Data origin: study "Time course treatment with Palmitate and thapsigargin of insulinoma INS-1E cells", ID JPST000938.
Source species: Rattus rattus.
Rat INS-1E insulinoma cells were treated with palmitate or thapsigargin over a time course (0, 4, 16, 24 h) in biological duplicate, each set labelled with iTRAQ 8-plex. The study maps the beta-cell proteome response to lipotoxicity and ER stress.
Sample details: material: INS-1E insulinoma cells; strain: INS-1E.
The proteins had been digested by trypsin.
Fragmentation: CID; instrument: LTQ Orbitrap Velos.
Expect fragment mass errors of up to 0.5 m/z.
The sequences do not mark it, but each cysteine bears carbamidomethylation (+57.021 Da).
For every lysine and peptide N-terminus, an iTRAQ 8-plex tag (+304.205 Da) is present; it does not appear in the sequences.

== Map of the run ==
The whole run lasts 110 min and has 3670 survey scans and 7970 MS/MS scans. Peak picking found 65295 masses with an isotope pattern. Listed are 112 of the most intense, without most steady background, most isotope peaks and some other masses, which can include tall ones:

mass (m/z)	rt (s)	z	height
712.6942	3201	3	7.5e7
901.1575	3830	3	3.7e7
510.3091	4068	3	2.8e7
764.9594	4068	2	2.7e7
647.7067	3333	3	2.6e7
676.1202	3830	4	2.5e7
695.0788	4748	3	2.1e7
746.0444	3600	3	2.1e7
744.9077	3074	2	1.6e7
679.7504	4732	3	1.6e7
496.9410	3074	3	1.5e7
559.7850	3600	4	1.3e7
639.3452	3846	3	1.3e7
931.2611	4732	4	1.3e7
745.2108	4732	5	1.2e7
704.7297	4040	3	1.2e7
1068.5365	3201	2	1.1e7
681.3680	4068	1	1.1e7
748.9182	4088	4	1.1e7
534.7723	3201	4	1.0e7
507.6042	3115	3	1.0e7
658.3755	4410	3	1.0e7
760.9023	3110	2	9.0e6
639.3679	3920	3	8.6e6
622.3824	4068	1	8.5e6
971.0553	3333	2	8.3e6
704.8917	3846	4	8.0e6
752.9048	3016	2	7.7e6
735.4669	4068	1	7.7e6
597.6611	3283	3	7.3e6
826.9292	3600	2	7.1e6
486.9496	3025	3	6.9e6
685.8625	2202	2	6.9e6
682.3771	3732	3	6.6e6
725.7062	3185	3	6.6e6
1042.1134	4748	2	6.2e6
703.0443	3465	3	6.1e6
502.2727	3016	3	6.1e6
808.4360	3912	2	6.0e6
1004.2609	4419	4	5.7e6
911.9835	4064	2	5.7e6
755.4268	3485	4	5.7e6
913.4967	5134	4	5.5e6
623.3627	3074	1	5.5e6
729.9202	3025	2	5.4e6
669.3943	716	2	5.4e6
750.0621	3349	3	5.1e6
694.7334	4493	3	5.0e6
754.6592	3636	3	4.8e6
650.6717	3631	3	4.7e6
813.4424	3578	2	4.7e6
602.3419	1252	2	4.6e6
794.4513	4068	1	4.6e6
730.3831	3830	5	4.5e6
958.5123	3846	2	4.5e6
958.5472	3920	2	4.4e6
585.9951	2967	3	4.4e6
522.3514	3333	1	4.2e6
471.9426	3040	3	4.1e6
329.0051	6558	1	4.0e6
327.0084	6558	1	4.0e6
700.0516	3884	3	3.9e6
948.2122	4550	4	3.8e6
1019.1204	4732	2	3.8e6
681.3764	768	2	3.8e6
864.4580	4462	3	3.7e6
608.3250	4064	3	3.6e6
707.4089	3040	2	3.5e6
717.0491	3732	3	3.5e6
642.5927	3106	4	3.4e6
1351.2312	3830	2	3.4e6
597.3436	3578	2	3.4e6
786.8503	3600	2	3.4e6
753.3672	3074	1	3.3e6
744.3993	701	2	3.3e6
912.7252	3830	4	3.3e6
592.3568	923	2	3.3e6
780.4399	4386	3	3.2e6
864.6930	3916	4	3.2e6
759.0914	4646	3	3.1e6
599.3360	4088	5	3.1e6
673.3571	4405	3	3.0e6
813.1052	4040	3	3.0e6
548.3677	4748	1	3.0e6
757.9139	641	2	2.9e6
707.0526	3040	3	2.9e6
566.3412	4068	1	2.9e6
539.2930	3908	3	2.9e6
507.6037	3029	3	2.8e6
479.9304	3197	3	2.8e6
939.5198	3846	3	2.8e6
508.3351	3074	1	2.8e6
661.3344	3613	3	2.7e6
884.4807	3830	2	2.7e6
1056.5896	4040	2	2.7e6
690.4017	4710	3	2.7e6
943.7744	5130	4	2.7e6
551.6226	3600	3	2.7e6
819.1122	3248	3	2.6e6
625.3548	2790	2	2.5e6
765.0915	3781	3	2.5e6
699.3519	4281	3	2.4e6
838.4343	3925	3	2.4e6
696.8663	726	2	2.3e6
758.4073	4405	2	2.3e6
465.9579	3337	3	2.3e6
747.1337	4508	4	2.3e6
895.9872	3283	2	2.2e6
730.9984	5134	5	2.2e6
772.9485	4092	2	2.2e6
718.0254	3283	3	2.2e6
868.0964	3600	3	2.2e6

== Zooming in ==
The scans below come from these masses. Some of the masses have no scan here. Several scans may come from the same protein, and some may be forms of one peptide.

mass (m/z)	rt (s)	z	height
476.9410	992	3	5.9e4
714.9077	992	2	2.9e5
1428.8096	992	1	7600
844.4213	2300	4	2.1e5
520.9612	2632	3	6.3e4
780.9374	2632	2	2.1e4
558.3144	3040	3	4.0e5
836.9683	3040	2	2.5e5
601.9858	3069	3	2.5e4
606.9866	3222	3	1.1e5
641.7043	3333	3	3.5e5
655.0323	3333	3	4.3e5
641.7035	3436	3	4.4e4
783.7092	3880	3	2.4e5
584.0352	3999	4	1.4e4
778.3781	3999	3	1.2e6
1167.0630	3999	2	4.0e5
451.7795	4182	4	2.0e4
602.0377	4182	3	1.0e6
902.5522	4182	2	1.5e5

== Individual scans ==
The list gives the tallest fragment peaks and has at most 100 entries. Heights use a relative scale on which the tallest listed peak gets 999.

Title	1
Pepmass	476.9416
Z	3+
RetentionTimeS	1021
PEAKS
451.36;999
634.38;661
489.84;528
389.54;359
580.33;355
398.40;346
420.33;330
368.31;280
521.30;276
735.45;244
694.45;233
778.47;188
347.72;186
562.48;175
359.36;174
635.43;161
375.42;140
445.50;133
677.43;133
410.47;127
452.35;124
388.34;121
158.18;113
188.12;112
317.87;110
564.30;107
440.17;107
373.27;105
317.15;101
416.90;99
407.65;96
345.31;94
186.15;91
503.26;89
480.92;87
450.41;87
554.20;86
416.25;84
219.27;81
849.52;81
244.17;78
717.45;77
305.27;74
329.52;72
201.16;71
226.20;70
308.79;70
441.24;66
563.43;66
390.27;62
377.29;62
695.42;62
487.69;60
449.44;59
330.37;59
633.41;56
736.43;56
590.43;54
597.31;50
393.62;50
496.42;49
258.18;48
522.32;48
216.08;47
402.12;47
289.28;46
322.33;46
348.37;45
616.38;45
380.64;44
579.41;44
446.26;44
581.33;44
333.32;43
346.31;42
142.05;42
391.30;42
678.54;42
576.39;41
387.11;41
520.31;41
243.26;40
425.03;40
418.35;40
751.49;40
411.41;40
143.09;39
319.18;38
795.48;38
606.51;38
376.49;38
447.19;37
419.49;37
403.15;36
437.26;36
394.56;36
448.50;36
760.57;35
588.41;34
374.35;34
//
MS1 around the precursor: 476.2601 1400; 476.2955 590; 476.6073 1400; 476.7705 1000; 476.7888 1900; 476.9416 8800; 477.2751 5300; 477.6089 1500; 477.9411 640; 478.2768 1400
Interpretation: DTLTNEK (prob. 0.99)
Source protein: Calcyclin-binding protein (Cacybp, Q6AYK6, Rattus norvegicus)
Marked peaks:
y3(2+) 347.72
b4-H2O(2+) 359.36
b4(2+) 368.31
y4(2+) 398.40
b5-H2O(2+) 416.25
b1 420.33
y1 451.36
y1 isotope 452.35
b6-H2O(2+) 480.92
b6(2+) 489.84
b2-H2O 503.26
b2 521.30
b2 isotope 522.32
y2 580.33
y2 isotope 581.33
b3-H2O 616.38
b3 634.38
b3 isotope 635.43
y3-NH3 677.43
y3-NH3 isotope 678.54
y3 694.45
y3 isotope 695.42
b4 735.45
b4 isotope 736.43
y4-NH3 778.47
y4 795.48
b5 849.52

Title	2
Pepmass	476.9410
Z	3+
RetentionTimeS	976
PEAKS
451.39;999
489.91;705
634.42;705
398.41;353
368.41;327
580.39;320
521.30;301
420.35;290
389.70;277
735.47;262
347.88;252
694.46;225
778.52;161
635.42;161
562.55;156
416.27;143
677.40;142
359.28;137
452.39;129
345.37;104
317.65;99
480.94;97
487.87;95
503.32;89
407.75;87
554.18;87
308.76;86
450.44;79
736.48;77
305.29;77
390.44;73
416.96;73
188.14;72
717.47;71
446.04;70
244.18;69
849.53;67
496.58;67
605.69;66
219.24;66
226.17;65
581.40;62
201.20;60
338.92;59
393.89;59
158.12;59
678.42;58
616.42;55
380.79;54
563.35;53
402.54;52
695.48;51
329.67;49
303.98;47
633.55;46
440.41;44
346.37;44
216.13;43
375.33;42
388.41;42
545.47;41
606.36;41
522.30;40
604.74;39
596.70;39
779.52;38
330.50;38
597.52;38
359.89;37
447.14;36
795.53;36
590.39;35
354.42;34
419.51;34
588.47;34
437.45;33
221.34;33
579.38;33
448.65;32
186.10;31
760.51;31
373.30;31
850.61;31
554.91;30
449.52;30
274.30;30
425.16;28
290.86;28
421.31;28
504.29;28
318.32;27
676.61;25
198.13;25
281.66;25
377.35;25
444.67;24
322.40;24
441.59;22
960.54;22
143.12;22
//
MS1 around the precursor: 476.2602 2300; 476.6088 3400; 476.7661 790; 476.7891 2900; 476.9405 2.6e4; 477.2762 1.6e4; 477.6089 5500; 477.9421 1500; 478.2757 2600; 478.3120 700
Same precursor as scan 1. Recurring here: scan 1's b5, b6(2+), y1, y2, y3, y3(2+), y4 and y4(2+).
Interpretation: DTLTNEK (prob. 0.98)
Source protein: Calcyclin-binding protein (Cacybp, Q6AYK6, Rattus norvegicus)
Marked peaks:
y3(2+) 347.88
b4-H2O(2+) 359.28
b4(2+) 368.41
y4(2+) 398.41
b5-H2O(2+) 416.27
b1 420.35
b1 isotope 421.31
y1 451.39
y1 isotope 452.39
b6-H2O(2+) 480.94
b6(2+) 489.91
b2-H2O 503.32
b2-H2O isotope 504.29
b2 521.30
b2 isotope 522.30
y2 580.39
y2 isotope 581.40
b3-H2O 616.42
b3 634.42
b3 isotope 635.42
y3-NH3 677.40
y3-NH3 isotope 678.42
y3 694.46
y3 isotope 695.48
b4 735.47
b4 isotope 736.48
y4-NH3 778.52
y4-NH3 isotope 779.52
y4 795.53
b5 849.53
b5 isotope 850.61

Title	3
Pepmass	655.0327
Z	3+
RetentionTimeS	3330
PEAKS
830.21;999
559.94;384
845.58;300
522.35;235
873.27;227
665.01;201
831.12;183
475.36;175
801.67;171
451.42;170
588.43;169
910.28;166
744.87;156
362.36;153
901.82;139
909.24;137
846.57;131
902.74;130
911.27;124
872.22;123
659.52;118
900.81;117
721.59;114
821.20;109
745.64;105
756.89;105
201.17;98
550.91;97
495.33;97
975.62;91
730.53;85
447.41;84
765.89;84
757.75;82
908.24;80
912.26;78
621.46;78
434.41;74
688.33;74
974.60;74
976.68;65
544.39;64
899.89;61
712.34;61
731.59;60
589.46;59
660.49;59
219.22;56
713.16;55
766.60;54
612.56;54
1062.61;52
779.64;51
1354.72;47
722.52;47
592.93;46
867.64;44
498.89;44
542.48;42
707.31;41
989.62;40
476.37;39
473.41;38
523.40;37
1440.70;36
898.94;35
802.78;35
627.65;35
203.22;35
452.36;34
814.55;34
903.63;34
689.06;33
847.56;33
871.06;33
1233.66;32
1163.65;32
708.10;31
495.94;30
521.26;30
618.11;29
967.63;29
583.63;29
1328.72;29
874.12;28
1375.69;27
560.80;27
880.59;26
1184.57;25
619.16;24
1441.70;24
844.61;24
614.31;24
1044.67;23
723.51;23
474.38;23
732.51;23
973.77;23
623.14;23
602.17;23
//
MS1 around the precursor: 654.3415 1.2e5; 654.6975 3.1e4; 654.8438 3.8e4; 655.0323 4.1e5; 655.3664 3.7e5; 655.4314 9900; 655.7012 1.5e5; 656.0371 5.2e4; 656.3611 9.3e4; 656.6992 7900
Interpretation: no reliable match

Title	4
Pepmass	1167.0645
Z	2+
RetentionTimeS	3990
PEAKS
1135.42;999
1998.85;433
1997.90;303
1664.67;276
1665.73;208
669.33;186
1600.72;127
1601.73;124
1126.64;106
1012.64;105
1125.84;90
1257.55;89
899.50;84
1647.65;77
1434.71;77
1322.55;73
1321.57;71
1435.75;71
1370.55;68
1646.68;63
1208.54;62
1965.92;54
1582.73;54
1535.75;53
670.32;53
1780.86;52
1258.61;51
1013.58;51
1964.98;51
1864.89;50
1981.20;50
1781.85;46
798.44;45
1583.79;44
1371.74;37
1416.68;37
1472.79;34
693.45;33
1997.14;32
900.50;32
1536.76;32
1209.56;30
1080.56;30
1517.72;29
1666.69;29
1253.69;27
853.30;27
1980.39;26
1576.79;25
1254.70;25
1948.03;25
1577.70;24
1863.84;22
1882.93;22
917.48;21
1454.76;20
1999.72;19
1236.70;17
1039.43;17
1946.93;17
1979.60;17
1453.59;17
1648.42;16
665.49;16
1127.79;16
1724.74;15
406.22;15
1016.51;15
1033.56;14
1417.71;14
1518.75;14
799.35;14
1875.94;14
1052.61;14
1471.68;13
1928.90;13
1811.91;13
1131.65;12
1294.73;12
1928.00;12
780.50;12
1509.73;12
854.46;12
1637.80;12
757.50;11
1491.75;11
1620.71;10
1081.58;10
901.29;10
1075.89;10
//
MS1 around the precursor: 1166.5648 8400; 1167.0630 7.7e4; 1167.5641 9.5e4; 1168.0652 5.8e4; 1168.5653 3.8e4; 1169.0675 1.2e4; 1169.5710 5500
Interpretation: TM(ox)GFCYQILTEPNADPR (prob. 0.99)
Source protein: Importin 7 (Predicted), isoform CRA_c (Ipo7, A6I801, Rattus norvegicus)
Marked peaks:
y6 669.33
y6 isotope 670.32
y7 798.44
y7 isotope 799.35
y8 or b5-H2O 899.50
b5 917.48
y9 1012.64
y9 isotope 1013.58
b6 1080.56
b6 isotope 1081.58
y10 1125.84
b7 1208.54
b7 isotope 1209.56
y11 1253.69
y11 isotope 1254.70
b8 1321.57
b8 isotope 1322.55
b9 1434.71
b9 isotope 1435.75
b10-H2O 1517.72
b10 1535.75
b10 isotope 1536.76
y13 1576.79
y13 isotope 1577.70
b11-H2O 1646.68
b11-NH3 1647.65
b11 1664.67
b11 isotope 1665.73
y15 1780.86
y15 isotope 1781.85
b13 1875.94
b14 1946.93
b14 isotope 1948.03

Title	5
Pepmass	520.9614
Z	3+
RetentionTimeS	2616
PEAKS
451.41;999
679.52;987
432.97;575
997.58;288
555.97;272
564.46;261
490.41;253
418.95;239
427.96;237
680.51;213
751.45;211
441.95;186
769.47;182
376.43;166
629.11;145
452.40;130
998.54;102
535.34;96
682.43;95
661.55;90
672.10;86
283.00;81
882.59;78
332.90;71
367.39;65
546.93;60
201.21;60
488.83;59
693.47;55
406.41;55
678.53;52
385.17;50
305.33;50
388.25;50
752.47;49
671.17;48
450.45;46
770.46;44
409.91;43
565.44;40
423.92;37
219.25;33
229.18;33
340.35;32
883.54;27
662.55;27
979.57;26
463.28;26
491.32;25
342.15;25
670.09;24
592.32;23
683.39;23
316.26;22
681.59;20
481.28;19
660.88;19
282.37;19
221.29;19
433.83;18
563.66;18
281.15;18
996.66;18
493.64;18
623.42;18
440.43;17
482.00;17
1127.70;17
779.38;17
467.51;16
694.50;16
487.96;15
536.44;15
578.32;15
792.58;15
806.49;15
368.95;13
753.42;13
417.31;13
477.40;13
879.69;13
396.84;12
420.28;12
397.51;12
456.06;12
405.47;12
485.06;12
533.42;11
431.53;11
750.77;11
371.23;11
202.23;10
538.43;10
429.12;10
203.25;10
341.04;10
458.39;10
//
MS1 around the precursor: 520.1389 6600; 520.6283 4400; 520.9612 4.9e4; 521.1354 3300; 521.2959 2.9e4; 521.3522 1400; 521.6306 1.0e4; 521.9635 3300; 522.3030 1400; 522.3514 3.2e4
Interpretation: TEM(ox)SIDLK (prob. 0.99)
Source protein: MIA SH3 domain ER export factor 3 (Mia3, A0ABK0LMS4, Rattus norvegicus)
Marked peaks:
y2(2+) 283.00
y3(2+) 340.35
b4-H2O(2+) 376.43
b1 406.41
b5-H2O(2+) 432.97
b5(2+) 441.95
y1 451.41
y1 isotope 452.40
b6-H2O(2+) 490.41
b2 535.34
b2 isotope 536.44
b7-H2O(2+) 546.93
b7(2+) 555.97
y2 564.46
y2 isotope 565.44
y3-H2O 661.55
y3 679.52
y3 isotope 680.51
b3 682.43
b3 isotope 683.39
b4-H2O 751.45
b4-H2O isotope 752.47
b4 769.47
b4 isotope 770.46
b5 882.59
b5 isotope 883.54
b6-H2O 979.57
b6 997.58
b6 isotope 998.54

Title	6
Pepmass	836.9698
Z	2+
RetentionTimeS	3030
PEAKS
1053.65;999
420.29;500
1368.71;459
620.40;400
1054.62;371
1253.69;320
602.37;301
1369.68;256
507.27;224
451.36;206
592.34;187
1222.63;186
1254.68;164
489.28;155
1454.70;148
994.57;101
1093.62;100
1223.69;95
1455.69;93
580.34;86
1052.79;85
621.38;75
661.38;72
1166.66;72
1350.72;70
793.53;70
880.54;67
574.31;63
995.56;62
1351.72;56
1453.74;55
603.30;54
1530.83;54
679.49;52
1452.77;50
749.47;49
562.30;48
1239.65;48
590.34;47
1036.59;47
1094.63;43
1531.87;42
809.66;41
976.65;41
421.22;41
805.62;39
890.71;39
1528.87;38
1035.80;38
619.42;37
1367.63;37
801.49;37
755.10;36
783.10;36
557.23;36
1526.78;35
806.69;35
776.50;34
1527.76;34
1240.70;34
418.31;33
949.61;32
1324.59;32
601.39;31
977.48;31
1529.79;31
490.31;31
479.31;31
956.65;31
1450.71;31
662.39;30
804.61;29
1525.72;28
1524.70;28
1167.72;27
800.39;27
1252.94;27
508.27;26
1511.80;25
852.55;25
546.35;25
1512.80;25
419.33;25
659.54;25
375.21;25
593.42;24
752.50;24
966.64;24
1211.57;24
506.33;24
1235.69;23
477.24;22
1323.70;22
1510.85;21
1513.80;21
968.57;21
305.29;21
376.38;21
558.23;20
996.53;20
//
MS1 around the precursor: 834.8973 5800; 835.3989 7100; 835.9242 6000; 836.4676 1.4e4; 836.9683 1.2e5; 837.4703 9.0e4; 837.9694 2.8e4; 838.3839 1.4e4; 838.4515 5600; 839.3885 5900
Interpretation: DSLPYNVEK (prob. 0.99)
Source protein: MIA SH3 domain ER export factor 3 (Mia3, A0ABK0LMS4, Rattus norvegicus)
Marked peaks:
b1 420.29
b1 isotope 421.22
y1 451.36
a2 479.31
b2-H2O 489.28
b2 507.27
b2 isotope 508.27
y2 580.34
a3 592.34
b3-H2O 602.37
b3-H2O isotope 603.30
b3 620.40
b3 isotope 621.38
y3 679.49
y4-NH3 776.50
y4 793.53
a5 852.55
b5 880.54
y5 956.65
b6 994.57
b6 isotope 995.56
y6-NH3 1036.59
y6 1053.65
y6 isotope 1054.62
b7 1093.62
b7 isotope 1094.63
y7 1166.66
y7 isotope 1167.72
b8 1222.63
b8 isotope 1223.69
y8-H2O 1235.69
y8 1253.69
y8 isotope 1254.68

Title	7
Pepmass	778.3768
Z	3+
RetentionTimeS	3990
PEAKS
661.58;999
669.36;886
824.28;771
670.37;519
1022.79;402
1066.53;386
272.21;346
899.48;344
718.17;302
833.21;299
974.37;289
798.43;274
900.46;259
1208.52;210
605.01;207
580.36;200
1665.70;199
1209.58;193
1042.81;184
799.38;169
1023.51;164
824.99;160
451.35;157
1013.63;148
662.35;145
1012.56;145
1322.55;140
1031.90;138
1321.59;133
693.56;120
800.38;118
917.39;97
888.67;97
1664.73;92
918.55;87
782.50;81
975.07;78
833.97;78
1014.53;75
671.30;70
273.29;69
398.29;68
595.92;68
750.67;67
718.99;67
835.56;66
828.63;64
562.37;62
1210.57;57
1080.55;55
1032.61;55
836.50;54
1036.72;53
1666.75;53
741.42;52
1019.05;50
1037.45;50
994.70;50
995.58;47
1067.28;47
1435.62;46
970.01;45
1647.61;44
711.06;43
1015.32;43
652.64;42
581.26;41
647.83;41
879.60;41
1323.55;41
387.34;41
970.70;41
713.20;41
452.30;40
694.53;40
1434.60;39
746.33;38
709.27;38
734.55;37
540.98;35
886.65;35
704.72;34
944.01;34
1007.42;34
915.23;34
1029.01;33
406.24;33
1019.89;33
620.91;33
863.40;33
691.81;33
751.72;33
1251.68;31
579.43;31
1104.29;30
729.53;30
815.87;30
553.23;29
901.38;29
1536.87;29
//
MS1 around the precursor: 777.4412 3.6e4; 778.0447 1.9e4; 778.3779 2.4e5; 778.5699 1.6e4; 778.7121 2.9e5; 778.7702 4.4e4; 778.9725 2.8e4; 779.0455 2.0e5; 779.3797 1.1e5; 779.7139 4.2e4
Same neutral mass as scan 4, at another charge and at about the same time. The peaks in common include that scan's b5, b6, b7, b8, b11, y6, y7 and y9.
Interpretation: TM(ox)GFCYQILTEPNADPR (prob. 0.99)
Source protein: Importin 7 (Predicted), isoform CRA_c (Ipo7, A6I801, Rattus norvegicus)
Marked peaks:
y2 272.21
y3 387.34
b1 406.24
b2 553.23
b7(2+) 605.01
b8(2+) 661.58
y6 669.36
b9(2+) 718.17
y7 798.43
y7 isotope 799.38
b11-H2O(2+) 824.28
b11(2+) 833.21
y8 899.48
b5 917.39
b14(2+) 974.37
y9 1012.56
b15-H2O(2+) 1022.79
b15(2+) 1031.90
b6 1080.55
b7 1208.52
b7 isotope 1209.58
b8 1321.59
b11 1664.73

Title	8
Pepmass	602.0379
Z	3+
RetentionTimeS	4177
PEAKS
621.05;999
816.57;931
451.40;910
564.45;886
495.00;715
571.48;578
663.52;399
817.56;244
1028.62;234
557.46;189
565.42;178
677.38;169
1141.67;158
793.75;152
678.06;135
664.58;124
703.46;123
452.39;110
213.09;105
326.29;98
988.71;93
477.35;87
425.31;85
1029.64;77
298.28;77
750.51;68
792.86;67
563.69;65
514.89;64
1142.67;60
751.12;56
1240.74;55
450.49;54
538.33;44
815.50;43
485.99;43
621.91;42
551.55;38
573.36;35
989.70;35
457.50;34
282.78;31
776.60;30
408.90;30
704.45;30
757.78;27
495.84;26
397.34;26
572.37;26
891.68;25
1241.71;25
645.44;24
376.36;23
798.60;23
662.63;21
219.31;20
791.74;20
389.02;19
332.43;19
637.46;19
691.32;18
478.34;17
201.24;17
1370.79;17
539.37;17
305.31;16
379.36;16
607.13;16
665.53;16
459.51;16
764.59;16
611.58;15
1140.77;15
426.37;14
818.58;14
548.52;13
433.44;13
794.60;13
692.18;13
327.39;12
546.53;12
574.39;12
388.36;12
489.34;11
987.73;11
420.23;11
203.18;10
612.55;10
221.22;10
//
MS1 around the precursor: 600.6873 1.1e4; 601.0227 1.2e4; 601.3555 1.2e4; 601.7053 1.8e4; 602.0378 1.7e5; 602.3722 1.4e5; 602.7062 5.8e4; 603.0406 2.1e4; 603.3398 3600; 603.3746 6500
Interpretation: ATPEIPDIVLK (prob. 0.99)
Source protein: MIA SH3 domain ER export factor 3 (Mia3, A0ABK0LMS4, Rattus norvegicus)
Marked peaks:
y2(2+) 282.78
b1 376.36
b5(2+) 408.90
y1 451.40
y1 isotope 452.39
b6(2+) 457.50
b2 477.35
b2 isotope 478.34
y6-H2O(2+) 485.99
y6(2+) 495.00
b7(2+) 514.89
y7(2+) 551.55
y2 564.45
y2 isotope 565.42
b8(2+) 571.48
b9(2+) 621.05
y3-H2O 645.44
y3 663.52
b10(2+) 677.38
b4 703.46
b4 isotope 704.45
y4 776.60
b5-H2O 798.60
b5 816.57
b5 isotope 817.56
y5 891.68
y6 988.71
y6 isotope 989.70
b7 1028.62
b7 isotope 1029.64
b8 1141.67
b8 isotope 1142.67
b9 1240.74
b9 isotope 1241.71

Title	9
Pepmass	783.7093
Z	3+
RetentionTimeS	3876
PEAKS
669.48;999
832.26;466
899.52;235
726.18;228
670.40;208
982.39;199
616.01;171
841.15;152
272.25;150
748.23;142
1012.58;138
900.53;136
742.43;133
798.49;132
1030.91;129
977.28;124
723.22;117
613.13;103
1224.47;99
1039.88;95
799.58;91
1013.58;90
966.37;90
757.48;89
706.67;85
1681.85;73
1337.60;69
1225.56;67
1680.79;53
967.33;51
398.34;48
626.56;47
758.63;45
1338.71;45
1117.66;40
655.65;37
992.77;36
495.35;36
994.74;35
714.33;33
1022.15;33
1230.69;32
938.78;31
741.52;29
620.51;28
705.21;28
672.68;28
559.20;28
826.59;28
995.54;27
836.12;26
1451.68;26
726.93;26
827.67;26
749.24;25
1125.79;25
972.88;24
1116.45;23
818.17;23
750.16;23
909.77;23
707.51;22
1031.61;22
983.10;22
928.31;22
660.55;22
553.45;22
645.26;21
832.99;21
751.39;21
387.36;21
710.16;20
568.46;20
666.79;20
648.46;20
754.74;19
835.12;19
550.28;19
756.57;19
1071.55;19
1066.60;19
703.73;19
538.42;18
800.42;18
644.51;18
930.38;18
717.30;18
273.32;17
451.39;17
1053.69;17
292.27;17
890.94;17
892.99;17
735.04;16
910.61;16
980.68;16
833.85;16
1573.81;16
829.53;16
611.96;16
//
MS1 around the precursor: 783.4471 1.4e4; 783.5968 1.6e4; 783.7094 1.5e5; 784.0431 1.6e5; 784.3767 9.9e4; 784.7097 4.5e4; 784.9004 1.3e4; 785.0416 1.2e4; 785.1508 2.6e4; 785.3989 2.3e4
Compared with scan 4, this peptide measures about 15.99 Da heavier. Shared peaks include that scan's y7, y9 and y10. Shifted by that mass: that scan's b7 to 1224.47, b8 to 1337.60, b11 to 1680.79.
Interpretation: TM(diox)GFCYQILTEPNADPR (prob. 0.80)
Source protein: Importin 7 (Predicted), isoform CRA_c (Ipo7, A6I801, Rattus norvegicus), if the peptide is right
Marked peaks:
y2 272.25
y3 387.36
b7(2+) 613.13
b8-H2O(2+) 660.55
y6 or b8(2+) 669.48
b9(2+) 726.18
y7 798.49
b11-H2O(2+) 832.26
b11(2+) 841.15
y8 899.52
y8 isotope 900.53
b14(2+) 982.39
y9 1012.58
y9 isotope 1013.58
b15(2+) 1039.88
y10 1125.79
b7 1224.47
b7 isotope 1225.56
b8 1337.60
b8 isotope 1338.71
b11 1680.79

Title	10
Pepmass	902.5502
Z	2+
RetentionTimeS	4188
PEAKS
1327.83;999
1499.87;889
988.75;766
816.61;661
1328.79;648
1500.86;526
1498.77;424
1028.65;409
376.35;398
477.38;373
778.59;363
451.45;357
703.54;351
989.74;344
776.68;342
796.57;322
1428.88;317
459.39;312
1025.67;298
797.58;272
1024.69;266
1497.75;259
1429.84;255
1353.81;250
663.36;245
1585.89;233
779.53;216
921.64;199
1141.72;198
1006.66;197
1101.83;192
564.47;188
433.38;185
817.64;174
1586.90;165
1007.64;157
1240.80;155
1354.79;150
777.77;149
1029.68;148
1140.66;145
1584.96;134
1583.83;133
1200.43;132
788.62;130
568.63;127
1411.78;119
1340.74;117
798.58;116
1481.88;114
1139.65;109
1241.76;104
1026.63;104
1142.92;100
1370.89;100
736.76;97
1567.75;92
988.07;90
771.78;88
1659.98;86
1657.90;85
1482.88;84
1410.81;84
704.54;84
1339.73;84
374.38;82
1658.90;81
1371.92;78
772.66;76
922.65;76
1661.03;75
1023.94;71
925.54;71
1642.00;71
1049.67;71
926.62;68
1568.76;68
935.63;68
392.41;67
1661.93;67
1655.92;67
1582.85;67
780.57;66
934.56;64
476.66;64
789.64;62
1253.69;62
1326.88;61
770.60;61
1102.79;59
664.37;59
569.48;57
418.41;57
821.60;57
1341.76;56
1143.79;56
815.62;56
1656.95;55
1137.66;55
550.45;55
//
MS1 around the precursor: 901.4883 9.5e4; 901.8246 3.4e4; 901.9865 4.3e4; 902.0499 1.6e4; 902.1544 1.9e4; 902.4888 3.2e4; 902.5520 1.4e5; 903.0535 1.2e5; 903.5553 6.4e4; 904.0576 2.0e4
Same neutral mass as scan 8, at another charge and at about the same time. The peaks in common include scan 8's b5, b7, b8, b9, y1, y2, y4 and y6.
Interpretation: ATPEIPDIVLK (prob. 0.99)
Source protein: MIA SH3 domain ER export factor 3 (Mia3, A0ABK0LMS4, Rattus norvegicus)
Marked peaks:
b1 376.35
y1-H2O 433.38
y1 451.45
b2-H2O 459.39
b2 477.38
y2 564.47
b4 703.54
b4 isotope 704.54
y4 776.68
y4 isotope 777.77
a5 788.62
b5 816.61
b5 isotope 817.64
y6 988.75
y6 isotope 989.74
b7 1028.65
b7 isotope 1029.68
y7 1101.83
y7 isotope 1102.79
b8 1141.72
b8 isotope 1142.92
b9 1240.80
b9 isotope 1241.76
y9 1327.83
y9 isotope 1328.79
b10 1353.81
b10 isotope 1354.79
y10 1428.88
y10 isotope 1429.84

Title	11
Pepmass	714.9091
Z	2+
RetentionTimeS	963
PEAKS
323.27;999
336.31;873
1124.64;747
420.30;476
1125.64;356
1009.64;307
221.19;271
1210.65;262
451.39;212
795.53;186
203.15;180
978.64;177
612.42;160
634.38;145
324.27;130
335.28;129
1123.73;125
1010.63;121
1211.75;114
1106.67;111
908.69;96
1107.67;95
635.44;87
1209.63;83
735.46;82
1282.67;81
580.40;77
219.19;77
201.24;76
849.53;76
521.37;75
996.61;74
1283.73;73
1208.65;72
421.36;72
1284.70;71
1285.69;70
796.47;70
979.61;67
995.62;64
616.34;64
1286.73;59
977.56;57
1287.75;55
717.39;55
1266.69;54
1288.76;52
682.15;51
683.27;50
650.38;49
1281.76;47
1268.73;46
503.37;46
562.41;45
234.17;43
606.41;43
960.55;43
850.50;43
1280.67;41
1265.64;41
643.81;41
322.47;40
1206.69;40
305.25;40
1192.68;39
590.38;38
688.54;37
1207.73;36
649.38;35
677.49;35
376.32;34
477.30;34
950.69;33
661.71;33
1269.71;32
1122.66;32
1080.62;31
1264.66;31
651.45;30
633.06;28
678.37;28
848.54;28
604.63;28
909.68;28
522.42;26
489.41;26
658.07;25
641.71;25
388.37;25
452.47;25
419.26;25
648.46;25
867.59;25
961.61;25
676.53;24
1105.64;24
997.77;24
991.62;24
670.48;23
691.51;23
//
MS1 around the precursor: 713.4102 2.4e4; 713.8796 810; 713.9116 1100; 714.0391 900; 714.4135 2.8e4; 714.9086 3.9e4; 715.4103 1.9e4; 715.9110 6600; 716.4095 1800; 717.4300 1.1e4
Same neutral mass as scan 1, in a different charge state. Recurring here: scan 1's b1, b2, b3, b4, b5, y1, y2 and y4.
Interpretation: DTLTNEK (prob. 0.99)
Source protein: Calcyclin-binding protein (Cacybp, Q6AYK6, Rattus norvegicus)
Marked peaks:
b1 420.30
b1 isotope 421.36
y1 451.39
y1 isotope 452.47
b2-H2O 503.37
b2 521.37
b2 isotope 522.42
y2-H2O 562.41
y2 580.40
a3 606.41
b3-H2O 616.34
b3 634.38
y3-H2O 676.53
y3-NH3 677.49
b4-H2O 717.39
b4 735.46
y4 795.53
y4 isotope 796.47
b5 849.53
b5 isotope 850.50
y5 908.69
y5 isotope 909.68
b6-H2O 960.55
b6 978.64
b6 isotope 979.61
y6-H2O 991.62
y6 1009.64
y6 isotope 1010.63

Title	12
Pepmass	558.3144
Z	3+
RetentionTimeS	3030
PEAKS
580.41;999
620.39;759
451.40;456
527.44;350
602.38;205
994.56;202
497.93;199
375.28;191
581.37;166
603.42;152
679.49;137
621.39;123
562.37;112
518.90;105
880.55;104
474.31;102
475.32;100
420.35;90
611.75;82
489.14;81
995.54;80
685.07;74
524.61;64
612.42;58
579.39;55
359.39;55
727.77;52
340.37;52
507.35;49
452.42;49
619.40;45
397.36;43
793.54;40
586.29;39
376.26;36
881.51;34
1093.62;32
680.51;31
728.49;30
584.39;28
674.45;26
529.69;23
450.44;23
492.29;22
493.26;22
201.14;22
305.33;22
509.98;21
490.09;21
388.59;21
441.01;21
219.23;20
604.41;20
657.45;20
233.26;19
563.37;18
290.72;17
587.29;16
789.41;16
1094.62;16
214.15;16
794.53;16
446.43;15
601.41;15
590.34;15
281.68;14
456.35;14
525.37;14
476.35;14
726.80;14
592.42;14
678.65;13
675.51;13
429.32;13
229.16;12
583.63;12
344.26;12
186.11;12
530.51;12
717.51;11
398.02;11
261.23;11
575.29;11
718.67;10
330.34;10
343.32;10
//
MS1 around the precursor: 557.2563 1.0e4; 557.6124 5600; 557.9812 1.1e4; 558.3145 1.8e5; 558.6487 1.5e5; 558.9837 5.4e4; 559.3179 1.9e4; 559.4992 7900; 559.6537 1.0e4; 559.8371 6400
The same neutral mass as scan 6, at another charge and at about the same time. The peaks in common include that scan's b3, b5, b6, b7, y1, y2, y3 and y4.
Interpretation: DSLPYNVEK (prob. 0.99)
Source protein: MIA SH3 domain ER export factor 3 (Mia3, A0ABK0LMS4, Rattus norvegicus)
Marked peaks:
y3(2+) 340.37
b4(2+) 359.39
y4(2+) 397.36
b1 420.35
b5(2+) 441.01
y1 451.40
y1 isotope 452.42
b6(2+) 497.93
b2 507.35
y6(2+) 527.44
y2-H2O 562.37
y2-H2O isotope 563.37
y2 580.41
y2 isotope 581.37
b3-H2O 602.38
b8(2+) 611.75
b3 620.39
b3 isotope 621.39
y3 679.49
y3 isotope 680.51
y4 793.54
y4 isotope 794.53
b5 880.55
b5 isotope 881.51
b6 994.56
b6 isotope 995.54
b7 1093.62
b7 isotope 1094.62

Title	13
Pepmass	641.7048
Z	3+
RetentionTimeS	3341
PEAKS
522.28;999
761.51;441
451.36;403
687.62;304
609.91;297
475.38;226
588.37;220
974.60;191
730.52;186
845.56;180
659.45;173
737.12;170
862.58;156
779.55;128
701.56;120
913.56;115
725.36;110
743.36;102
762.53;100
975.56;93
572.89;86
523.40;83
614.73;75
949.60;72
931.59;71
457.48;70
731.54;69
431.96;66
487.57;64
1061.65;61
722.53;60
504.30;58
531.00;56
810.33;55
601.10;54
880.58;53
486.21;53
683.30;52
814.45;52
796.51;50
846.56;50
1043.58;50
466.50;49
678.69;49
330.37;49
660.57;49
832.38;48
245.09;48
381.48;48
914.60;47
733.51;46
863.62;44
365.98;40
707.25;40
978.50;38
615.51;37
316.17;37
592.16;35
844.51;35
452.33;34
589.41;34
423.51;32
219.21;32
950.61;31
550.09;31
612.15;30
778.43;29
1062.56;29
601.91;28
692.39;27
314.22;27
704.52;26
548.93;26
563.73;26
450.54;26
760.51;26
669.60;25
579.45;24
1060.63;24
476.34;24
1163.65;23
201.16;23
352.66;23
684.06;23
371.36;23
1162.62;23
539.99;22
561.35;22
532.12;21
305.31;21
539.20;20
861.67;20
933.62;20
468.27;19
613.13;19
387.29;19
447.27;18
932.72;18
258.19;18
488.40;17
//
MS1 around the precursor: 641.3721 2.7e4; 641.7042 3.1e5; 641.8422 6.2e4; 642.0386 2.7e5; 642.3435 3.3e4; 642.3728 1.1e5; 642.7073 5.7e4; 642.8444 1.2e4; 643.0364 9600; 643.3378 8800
Interpretation: unidentified

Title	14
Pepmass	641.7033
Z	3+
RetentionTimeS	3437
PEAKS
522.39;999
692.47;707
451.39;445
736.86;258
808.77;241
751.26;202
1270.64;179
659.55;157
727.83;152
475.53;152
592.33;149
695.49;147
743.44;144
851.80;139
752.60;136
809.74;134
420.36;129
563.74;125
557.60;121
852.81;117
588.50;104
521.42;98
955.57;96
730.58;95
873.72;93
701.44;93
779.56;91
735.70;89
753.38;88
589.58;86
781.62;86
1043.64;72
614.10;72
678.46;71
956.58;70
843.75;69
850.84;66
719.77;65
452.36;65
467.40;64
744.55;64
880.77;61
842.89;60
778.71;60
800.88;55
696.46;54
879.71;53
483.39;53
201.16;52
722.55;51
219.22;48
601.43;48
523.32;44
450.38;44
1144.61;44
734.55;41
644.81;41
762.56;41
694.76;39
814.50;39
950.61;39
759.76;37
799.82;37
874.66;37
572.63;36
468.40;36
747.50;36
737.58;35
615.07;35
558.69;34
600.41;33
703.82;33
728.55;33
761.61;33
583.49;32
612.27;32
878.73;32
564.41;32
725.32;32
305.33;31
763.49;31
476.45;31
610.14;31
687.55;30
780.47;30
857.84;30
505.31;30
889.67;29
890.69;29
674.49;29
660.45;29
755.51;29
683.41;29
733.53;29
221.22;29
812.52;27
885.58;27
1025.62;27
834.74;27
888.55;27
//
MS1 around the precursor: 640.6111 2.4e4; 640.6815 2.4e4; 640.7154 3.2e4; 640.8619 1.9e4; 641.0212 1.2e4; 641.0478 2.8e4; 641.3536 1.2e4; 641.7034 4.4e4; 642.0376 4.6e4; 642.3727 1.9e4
Interpretation: GILAAD(-h2o)ESTGSIAK (prob. 0.60) / GILAADE(-h2o)STGSIAK (prob. 0.20) / GILAADES(-h2o)TGSIAK (prob. 0.05)
The site of the modification is ambiguous.
Source protein: Fructose-bisphosphate aldolase A (Aldoa, P05065, Rattus norvegicus)
Marked peaks, taking the likeliest candidate:
y1 451.39
y1 isotope 452.36
b2 or y7-H2O(2+) 475.53
y2 or b8(2+) 522.39
b3 588.50
b10-H2O(2+) 592.33
b10(2+) 601.43
b4 659.55
b4 isotope 660.45
b12-H2O(2+) 692.47
b12(2+) 701.44
y4 722.55
b5 730.58
b13(2+) 736.86
y5-H2O 761.61
y5-NH3 762.56
y5 779.56
y5 isotope 780.47
y13(2+) 781.62
b8-H2O 1025.62
b8 1043.64
b9 1144.61

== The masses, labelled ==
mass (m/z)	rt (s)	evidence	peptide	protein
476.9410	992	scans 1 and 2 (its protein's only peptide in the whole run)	DTLTNEK	Cacybp (rests on one peptide)
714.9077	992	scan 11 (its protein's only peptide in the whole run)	DTLTNEK	Cacybp (rests on one peptide)
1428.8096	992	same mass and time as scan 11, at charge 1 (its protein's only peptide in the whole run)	DTLTNEK	Cacybp (rests on one peptide)
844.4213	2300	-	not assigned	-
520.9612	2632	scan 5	TEM(ox)SIDLK	Mia3
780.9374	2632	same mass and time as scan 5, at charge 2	TEM(ox)SIDLK	Mia3
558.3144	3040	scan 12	DSLPYNVEK	Mia3
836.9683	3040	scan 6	DSLPYNVEK	Mia3
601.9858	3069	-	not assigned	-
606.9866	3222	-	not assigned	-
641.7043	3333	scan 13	not assigned	-
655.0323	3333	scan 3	not assigned	-
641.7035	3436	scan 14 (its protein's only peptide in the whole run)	GILAAD(-h2o)ESTGSIAK (site uncertain)	Aldoa (rests on one peptide)
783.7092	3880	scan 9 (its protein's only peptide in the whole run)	TM(diox)GFCYQILTEPNADPR (uncertain)	Ipo7, if the peptide is right (rests on one peptide)
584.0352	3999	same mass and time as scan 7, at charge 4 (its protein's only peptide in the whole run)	TM(ox)GFCYQILTEPNADPR	Ipo7 (rests on one peptide)
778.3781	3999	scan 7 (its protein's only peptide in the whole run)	TM(ox)GFCYQILTEPNADPR	Ipo7 (rests on one peptide)
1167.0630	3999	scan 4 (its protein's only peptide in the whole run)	TM(ox)GFCYQILTEPNADPR	Ipo7 (rests on one peptide)
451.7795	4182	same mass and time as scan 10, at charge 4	ATPEIPDIVLK	Mia3
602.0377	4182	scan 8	ATPEIPDIVLK	Mia3
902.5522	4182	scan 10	ATPEIPDIVLK	Mia3

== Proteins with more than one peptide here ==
- Scans 5, 6, 8, 10 and 12: 3 peptides of MIA SH3 domain ER export factor 3 (Mia3, A0ABK0LMS4, Rattus norvegicus). These scans cover residues 267-274, 894-904 and 953-961 of its 1968 residues.